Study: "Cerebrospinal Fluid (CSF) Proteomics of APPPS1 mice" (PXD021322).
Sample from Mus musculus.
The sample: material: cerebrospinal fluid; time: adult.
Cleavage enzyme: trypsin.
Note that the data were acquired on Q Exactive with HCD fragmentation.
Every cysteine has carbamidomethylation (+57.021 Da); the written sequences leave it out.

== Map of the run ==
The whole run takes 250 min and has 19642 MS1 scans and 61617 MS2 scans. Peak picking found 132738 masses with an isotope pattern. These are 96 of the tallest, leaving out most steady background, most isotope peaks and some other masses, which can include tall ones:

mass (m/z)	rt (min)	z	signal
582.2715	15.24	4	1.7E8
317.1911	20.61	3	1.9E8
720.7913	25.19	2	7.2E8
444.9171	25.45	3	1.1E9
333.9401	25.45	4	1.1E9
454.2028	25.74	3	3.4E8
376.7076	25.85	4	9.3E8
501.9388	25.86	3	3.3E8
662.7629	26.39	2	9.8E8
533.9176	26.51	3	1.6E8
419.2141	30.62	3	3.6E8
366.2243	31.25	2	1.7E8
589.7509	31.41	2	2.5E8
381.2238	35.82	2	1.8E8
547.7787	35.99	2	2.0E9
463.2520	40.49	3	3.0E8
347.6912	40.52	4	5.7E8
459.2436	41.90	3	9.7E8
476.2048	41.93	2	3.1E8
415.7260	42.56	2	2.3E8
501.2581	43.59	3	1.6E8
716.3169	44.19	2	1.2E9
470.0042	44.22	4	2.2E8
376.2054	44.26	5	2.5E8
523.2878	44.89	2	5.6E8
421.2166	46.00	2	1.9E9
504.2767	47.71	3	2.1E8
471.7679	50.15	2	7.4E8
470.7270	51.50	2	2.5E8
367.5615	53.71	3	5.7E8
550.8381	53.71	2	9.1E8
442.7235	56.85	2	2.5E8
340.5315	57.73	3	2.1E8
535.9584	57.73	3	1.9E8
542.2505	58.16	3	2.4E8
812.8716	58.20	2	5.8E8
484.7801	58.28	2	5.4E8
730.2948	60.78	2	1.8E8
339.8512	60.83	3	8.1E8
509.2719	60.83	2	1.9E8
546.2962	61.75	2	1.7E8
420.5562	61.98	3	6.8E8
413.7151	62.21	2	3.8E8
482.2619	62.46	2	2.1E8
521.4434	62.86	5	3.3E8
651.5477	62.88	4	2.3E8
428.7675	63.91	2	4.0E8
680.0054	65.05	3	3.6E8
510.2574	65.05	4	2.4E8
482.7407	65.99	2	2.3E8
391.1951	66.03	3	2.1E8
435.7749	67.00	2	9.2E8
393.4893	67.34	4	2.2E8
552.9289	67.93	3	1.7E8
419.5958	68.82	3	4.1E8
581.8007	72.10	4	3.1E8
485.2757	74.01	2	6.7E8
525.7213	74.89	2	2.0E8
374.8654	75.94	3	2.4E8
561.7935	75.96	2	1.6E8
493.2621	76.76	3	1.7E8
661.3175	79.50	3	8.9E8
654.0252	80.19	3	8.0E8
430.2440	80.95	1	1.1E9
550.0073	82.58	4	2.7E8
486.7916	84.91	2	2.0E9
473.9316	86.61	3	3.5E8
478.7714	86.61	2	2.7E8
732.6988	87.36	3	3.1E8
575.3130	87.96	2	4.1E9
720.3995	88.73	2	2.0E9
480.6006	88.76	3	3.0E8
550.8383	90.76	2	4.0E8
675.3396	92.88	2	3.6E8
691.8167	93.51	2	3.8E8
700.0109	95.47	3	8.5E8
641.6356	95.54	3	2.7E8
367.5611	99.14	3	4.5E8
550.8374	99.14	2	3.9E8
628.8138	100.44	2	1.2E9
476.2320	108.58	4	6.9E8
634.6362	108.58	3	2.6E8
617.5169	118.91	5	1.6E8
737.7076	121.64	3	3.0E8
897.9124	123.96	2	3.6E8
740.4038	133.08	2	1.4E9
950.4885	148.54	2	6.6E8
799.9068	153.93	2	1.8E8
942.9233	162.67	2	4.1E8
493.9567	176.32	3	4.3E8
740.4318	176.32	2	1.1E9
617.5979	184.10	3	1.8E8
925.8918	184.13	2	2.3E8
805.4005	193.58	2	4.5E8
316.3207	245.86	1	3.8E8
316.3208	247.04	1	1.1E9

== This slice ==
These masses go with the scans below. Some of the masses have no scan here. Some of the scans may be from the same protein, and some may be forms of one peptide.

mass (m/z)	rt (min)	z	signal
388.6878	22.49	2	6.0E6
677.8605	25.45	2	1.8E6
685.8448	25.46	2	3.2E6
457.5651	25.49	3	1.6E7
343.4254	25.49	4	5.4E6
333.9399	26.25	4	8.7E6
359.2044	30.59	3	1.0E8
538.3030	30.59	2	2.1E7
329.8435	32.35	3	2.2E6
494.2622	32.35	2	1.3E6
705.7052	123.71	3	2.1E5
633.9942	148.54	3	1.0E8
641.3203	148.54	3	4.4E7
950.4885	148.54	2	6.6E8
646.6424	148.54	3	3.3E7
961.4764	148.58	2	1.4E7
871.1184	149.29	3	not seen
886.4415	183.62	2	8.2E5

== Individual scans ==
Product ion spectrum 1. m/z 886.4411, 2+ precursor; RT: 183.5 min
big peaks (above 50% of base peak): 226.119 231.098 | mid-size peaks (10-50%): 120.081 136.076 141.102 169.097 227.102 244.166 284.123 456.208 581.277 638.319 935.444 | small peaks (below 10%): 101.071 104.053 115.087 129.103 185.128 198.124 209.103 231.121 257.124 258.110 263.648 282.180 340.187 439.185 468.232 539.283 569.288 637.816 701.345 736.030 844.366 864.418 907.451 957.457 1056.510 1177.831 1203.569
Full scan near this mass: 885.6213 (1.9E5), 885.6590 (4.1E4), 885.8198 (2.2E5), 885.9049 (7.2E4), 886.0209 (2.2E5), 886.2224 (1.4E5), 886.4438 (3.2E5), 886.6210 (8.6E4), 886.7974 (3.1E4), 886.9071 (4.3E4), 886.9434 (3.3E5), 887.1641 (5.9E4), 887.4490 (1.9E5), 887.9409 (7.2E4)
Peptide call: AQGLTEEDIVFLPQPD
Confidence: very likely
Next best: none in contention
Ions assigned: [(101.071, "Q immonium"), (120.081, "F immonium"), (231.098, "y2"), (257.124, "b3"), (439.185, "y4-NH3"), (456.208, "y4"), (569.288, "y5"), (844.366, "b8"), (957.457, "b9"), (1056.510, "b10"), (1203.569, "b11")]

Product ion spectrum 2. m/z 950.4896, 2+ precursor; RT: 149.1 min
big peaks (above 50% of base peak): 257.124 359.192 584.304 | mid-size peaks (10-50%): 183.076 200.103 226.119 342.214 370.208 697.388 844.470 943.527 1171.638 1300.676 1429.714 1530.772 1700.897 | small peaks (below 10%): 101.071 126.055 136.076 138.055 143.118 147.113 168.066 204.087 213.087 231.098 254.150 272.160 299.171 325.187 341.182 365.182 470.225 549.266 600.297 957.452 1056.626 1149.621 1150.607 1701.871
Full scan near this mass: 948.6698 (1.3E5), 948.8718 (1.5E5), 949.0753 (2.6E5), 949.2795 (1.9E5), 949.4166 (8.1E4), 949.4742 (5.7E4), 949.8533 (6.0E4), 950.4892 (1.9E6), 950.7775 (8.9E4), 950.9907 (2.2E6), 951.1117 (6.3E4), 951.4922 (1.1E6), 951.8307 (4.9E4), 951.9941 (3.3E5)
Against scan 1, this peptide measures about 128.10 Da heavier. Recurring here: scan 1's b3 and b9. Shifted by that mass: that scan's y2 to 359.192 (y3 here), y4 to 584.304 (y5 here), y5 to 697.388 (y6 here).
Peptide call: AQGLTEEDIVFLPQPDK
Confidence: near certain
Next best: none in contention
Ions assigned: [(101.071, "Q immonium"), (147.113, "y1"), (183.076, "b2-NH3"), (200.103, "b2"), (213.087, "internal-PD"), (226.119, "internal-PQ"), (231.098, "internal-TE"), (254.150, "internal-GLT-H2O"), (257.124, "b3"), (272.160, "internal-GLT"), (299.171, "internal-QGL"), (341.182, "y3-H2O"), (342.214, "a4"), (359.192, "y3"), (370.208, "b4"), (470.225, "y4-NH3"), (584.304, "y5"), (600.297, "b6"), (697.388, "y6"), (943.527, "y8"), (957.452, "b9"), (1171.638, "y10"), (1300.676, "y11"), (1429.714, "y12"), (1530.772, "y13")]

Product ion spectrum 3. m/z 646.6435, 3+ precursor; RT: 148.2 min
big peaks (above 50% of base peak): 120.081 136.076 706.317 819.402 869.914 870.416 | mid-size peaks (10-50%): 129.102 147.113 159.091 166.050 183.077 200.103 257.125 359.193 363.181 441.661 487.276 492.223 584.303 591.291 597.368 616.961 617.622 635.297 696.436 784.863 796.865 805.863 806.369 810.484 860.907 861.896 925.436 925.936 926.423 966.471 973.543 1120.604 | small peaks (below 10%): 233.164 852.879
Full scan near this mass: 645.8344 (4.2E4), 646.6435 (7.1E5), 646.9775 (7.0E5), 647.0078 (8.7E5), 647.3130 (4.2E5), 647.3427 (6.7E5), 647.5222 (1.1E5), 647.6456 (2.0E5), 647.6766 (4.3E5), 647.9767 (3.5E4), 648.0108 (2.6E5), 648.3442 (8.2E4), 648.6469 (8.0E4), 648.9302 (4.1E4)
Peptide call: AQGLTEEDIVFLPQPDK plus a calcium ion in place of two protons (+37.947 Da), site not determined
Confidence: toss-up
Next best: none in contention
Ions assigned: [(120.081, "F immonium"), (129.102, "y1-H2O"), (147.113, "y1"), (183.077, "b2-NH3"), (200.103, "b2"), (257.125, "b3"), (359.193, "y3"), (584.303, "y5"), (784.863, "y13++"), (860.907, "y15-H2O++"), (869.914, "y15++"), (870.416, "y15++ isotope"), (925.436, "y16-NH3++"), (925.936, "y16-NH3++ isotope")]

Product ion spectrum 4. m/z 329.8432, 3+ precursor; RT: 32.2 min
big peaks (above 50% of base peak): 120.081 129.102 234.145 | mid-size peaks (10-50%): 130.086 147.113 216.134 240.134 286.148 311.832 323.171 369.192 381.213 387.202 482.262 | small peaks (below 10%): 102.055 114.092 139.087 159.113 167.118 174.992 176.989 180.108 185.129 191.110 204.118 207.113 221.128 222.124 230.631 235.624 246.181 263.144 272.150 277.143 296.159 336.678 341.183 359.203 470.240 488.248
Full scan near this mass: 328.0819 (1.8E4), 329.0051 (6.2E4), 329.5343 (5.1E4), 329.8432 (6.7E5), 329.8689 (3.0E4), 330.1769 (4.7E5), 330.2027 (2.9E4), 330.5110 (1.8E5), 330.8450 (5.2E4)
Peptide call: EKFTTFSK
Confidence: near certain
Next best: none in contention
Ions assigned: [(102.055, "a1"), (120.081, "F immonium"), (129.102, "y1-H2O"), (130.086, "y1-NH3"), (147.113, "y1"), (191.110, "y3++"), (216.134, "y2-H2O"), (234.145, "y2"), (240.134, "b2-H2O"), (381.213, "y3"), (387.202, "b3-H2O"), (482.262, "y4"), (488.248, "b4-H2O")]

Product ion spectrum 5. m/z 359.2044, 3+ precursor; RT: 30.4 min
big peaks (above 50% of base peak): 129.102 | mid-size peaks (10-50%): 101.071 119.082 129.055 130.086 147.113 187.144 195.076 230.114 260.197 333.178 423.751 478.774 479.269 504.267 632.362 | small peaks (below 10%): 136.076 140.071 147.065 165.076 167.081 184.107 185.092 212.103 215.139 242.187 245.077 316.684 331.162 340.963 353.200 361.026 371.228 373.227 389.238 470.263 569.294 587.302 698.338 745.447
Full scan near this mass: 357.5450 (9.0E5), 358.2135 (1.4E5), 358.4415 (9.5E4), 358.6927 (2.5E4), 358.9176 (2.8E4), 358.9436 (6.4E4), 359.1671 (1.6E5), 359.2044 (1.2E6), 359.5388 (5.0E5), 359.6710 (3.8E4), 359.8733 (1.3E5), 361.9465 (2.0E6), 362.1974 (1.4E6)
Peptide call: TQTLKDELK
Confidence: near certain
Next best: none in contention
Ions assigned: [(101.071, "Q immonium"), (129.102, "y1-H2O"), (130.086, "y1-NH3"), (147.113, "y1"), (187.144, "internal-TL-CO"), (212.103, "b2-H2O"), (215.139, "internal-TL"), (230.114, "b2"), (242.187, "y2-H2O"), (245.077, "internal-DE"), (260.197, "y2"), (316.684, "y5++"), (331.162, "b3"), (353.200, "prec-H2O+++"), (371.228, "y3-H2O"), (373.227, "y6++"), (389.238, "y3"), (423.751, "y7++"), (478.774, "y8-H2O++"), (479.269, "y8-NH3++"), (504.267, "y4"), (632.362, "y5"), (745.447, "y6")]

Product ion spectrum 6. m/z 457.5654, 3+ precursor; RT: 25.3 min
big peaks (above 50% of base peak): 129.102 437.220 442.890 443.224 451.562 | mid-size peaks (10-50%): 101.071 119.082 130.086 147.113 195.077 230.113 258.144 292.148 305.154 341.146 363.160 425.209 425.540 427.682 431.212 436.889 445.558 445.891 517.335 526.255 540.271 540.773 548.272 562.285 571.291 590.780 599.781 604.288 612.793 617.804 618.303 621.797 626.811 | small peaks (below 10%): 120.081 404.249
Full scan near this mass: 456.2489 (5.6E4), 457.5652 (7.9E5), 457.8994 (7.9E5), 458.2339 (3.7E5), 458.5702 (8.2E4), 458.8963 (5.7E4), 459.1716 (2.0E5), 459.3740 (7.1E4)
Against scan 5, this peptide measures about 295.08 Da heavier. Recurring here: scan 5's b2 and y1. Moved by the same mass, divided by the ion's charge: scan 5's y7++ to 571.291 (y9++ here).
Peptide call: TQTLKDELKEK and a calcium ion in place of two protons (+37.947 Da), position not fixed by the fragments
Confidence: very likely
Next best: none in contention
Ions assigned: [(101.071, "Q immonium"), (129.102, "y1-H2O"), (130.086, "y1-NH3"), (147.113, "y1"), (230.113, "b2"), (258.144, "y2-H2O"), (363.160, "b6++"), (404.249, "y3"), (427.682, "b7++"), (451.562, "prec-H2O+++"), (517.335, "y4"), (548.272, "b9++"), (562.285, "y9-H2O++"), (571.291, "y9++"), (612.793, "b10++"), (626.811, "y10-NH3++")]

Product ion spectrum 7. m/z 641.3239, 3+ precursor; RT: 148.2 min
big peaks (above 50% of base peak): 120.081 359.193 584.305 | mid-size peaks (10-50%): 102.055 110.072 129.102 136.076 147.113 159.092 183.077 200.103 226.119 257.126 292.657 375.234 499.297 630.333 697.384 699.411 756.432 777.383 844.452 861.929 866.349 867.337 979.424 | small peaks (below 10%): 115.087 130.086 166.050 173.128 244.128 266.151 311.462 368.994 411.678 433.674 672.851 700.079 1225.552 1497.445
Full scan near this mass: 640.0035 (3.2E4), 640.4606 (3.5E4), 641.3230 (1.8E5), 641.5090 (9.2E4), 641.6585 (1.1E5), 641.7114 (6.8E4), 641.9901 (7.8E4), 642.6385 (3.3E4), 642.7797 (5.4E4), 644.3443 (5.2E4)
Compared with scan 2, the neutral mass is about 21.99 Da heavier. Shared peaks include scan 2's b2, b3, y1, y3, y5 and y6. Moved by the same mass: that scan's b9 to 979.424.
Peptide call: AQGLTEEDIVFLPQPDK with a sodium ion in place of a proton (+21.982 Da) (unlocalised)
Confidence: very likely
Next best: none in contention
Ions assigned: [(102.055, "E immonium"), (120.081, "F immonium"), (129.102, "y1-H2O"), (130.086, "y1-NH3"), (147.113, "y1"), (183.077, "b2-NH3"), (200.103, "b2"), (226.119, "internal-PQ"), (244.128, "y4++"), (257.126, "b3"), (292.657, "y5++"), (359.193, "y3"), (584.305, "y5"), (697.384, "y6"), (844.452, "y7"), (861.929, "y15++"), (866.349, "b8"), (979.424, "b9"), (1225.552, "b11")]

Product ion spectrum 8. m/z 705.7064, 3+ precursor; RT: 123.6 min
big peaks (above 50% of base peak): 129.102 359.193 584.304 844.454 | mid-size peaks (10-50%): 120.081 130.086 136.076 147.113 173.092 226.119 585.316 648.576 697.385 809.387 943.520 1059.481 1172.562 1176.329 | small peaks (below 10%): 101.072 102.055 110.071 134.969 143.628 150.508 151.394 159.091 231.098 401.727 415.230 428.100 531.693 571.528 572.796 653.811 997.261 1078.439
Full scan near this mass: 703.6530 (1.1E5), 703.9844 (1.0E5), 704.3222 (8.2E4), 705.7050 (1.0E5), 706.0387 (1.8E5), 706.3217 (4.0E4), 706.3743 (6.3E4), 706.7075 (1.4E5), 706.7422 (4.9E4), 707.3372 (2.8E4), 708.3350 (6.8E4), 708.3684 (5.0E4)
Compared with scan 2, this peptide measures about 215.13 Da heavier. The peaks in common include that scan's y1, y3, y5, y6 and y8. Moved by the same mass: scan 2's b2 to 415.230 (b4 here), b9 to 1172.562 (b11 here).
Peptide call: SKAQGLTEEDIVFLPQPDK
Confidence: very likely
Next best: none in contention
Ions assigned: [(101.072, "Q immonium"), (102.055, "E immonium"), (120.081, "F immonium"), (129.102, "y1-H2O"), (130.086, "y1-NH3"), (147.113, "y1"), (226.119, "internal-PQ"), (231.098, "internal-TE"), (359.193, "y3"), (415.230, "b4"), (584.304, "y5"), (697.385, "y6"), (844.454, "y7"), (943.520, "y8"), (1059.481, "b10"), (1172.562, "b11")]

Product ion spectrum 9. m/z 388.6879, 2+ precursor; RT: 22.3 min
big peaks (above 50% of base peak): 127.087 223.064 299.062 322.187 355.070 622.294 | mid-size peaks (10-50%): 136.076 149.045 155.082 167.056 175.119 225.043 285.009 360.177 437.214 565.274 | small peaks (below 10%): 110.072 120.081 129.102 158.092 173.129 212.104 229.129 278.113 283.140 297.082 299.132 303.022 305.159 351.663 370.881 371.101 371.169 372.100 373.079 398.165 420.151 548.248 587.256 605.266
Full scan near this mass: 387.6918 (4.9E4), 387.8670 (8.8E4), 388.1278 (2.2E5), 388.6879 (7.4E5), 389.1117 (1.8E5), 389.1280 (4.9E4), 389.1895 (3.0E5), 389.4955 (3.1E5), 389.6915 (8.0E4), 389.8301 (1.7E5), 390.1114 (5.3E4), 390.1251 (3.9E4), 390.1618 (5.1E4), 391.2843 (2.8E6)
Peptide call: GPGQDFR
Confidence: near certain
Next best: none in contention
Ions assigned: [(120.081, "F immonium"), (127.087, "a2"), (155.082, "b2"), (158.092, "y1-NH3"), (175.119, "y1"), (212.104, "b3"), (283.140, "y4++"), (305.159, "y2-NH3"), (322.187, "y2"), (351.663, "y6-NH3++"), (360.177, "y6++"), (398.165, "internal-PGQD"), (437.214, "y3"), (548.248, "y4-NH3"), (565.274, "y4"), (605.266, "y5-NH3"), (622.294, "y5")]

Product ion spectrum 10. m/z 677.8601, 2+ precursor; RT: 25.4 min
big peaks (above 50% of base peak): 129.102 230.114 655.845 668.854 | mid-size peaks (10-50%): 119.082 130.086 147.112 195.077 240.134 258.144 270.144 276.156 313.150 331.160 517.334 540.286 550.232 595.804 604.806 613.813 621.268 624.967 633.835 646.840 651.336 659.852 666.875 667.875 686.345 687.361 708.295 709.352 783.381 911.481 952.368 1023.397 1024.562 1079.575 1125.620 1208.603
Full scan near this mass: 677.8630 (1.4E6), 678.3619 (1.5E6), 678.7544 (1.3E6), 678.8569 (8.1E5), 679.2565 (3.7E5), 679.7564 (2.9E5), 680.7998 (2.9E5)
Against scan 6, this peptide measures about 15.97 Da lighter. Shared peaks include scan 6's b2, y1 and y4. Moved by the same mass, divided by the ion's charge: that scan's b9++ to 540.286, b10++ to 604.806.
Peptide call: TQTLKDELKEK + a sodium ion in place of a proton (+21.982 Da) (site open)
Confidence: very likely
Next best: none in contention
Ions assigned: [(129.102, "y1-H2O"), (130.086, "y1-NH3"), (147.112, "y1"), (230.114, "b2"), (258.144, "y2-H2O"), (276.156, "y2"), (313.150, "b3-H2O"), (331.160, "b3"), (517.334, "y4"), (540.286, "b9++"), (595.804, "b10-H2O++"), (604.806, "b10++"), (651.336, "y5-NH3"), (668.854, "prec-H2O++"), (687.361, "b6"), (783.381, "y6"), (911.481, "y7"), (1024.562, "y8"), (1079.575, "b9"), (1125.620, "y9"), (1208.603, "b10")]

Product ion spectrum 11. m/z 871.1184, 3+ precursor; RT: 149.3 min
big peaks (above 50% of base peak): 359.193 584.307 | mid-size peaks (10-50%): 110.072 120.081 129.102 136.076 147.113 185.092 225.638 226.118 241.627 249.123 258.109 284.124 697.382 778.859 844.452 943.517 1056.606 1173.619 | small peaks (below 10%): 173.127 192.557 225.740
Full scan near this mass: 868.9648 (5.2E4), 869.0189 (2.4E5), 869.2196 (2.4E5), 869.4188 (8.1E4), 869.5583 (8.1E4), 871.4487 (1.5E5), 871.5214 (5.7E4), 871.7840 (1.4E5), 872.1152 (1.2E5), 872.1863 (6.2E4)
Compared with scan 8, this peptide measures about 496.24 Da heavier. Recurring here: that scan's y1, y3, y5, y6, y7 and y8.
Peptide call: FTTFSKAQGLTEEDIVFLPQPDK
Confidence: very likely
Next best: none in contention
Ions assigned: [(120.081, "F immonium"), (129.102, "y1-H2O"), (147.113, "y1"), (226.118, "internal-PQ"), (249.123, "b2"), (359.193, "y3"), (584.307, "y5"), (697.382, "y6"), (844.452, "y7"), (943.517, "y8"), (1056.606, "y9"), (1173.619, "y21-NH3++")]

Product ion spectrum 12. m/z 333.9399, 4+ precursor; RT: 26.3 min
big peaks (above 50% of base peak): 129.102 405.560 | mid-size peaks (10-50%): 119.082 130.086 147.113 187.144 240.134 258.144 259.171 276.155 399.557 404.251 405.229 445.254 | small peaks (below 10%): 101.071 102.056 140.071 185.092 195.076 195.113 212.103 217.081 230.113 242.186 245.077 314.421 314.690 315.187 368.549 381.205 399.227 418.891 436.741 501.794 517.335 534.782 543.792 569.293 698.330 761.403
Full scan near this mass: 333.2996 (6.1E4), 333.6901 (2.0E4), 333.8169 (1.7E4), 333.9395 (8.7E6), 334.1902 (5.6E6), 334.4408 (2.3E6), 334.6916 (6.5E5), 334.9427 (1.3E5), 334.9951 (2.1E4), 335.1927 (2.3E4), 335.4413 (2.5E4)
Against scan 10, the neutral mass is about 21.98 Da lighter. Shared peaks include scan 10's b2, y1, y2 and y4. Moved by the same mass: that scan's y6 to 761.403.
Peptide call: TQTLKDELKEK
Confidence: near certain
Next best: none in contention
Ions assigned: [(101.071, "Q immonium"), (102.056, "E immonium"), (129.102, "y1-H2O"), (130.086, "y1-NH3"), (147.113, "y1"), (212.103, "b2-H2O"), (230.113, "b2"), (258.144, "y2-H2O"), (259.171, "y4++"), (276.155, "y2"), (314.690, "y5-H2O++"), (368.549, "y9+++"), (381.205, "y6++"), (404.251, "y3"), (436.741, "y7-NH3++"), (445.254, "y7++"), (501.794, "y8++"), (517.335, "y4"), (761.403, "y6")]

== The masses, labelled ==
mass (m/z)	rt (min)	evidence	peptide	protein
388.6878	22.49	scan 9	GPGQDFR	Ptgds
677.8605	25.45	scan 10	TQTLKDELKEK plus a sodium ion in place of a proton (+21.982 Da), site not determined	Ptgds
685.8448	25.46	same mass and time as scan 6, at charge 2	TQTLKDELKEK + a calcium ion in place of two protons (+37.947 Da) (site open)	Ptgds
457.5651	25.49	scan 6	TQTLKDELKEK + a calcium ion in place of two protons (+37.947 Da) (site open)	Ptgds
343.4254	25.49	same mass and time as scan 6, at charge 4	TQTLKDELKEK and a calcium ion in place of two protons (+37.947 Da), position not fixed by the fragments	Ptgds
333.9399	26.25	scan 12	TQTLKDELKEK	Ptgds
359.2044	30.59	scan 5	TQTLKDELK	Ptgds
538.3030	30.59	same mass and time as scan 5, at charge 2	TQTLKDELK	Ptgds
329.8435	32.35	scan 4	EKFTTFSK	Ptgds
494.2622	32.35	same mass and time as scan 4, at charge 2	EKFTTFSK	Ptgds
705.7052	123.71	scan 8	SKAQGLTEEDIVFLPQPDK	Ptgds
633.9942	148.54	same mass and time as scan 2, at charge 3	AQGLTEEDIVFLPQPDK	Ptgds
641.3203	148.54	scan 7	AQGLTEEDIVFLPQPDK with a sodium ion in place of a proton (+21.982 Da); the site is not settled	Ptgds
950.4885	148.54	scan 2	AQGLTEEDIVFLPQPDK	Ptgds
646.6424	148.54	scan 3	AQGLTEEDIVFLPQPDK, carrying a calcium ion in place of two protons (+37.947 Da) at an undetermined site (only a guess)	Ptgds, if the peptide is right
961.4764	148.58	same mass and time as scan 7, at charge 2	AQGLTEEDIVFLPQPDK + a sodium ion in place of a proton (+21.982 Da) (site open)	Ptgds
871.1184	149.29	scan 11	FTTFSKAQGLTEEDIVFLPQPDK	Ptgds
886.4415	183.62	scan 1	AQGLTEEDIVFLPQPD	Ptgds

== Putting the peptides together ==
- Scans 1, 2, 4, 5, 6, 7, 8, 9, 10, 11 and 12: 8 peptides of Prostaglandin-H2 D-isomerase (Ptgds, O09114). These scans cover residues 138-144 and 152-185 of its 189 residues. Scan 3 may belong here too.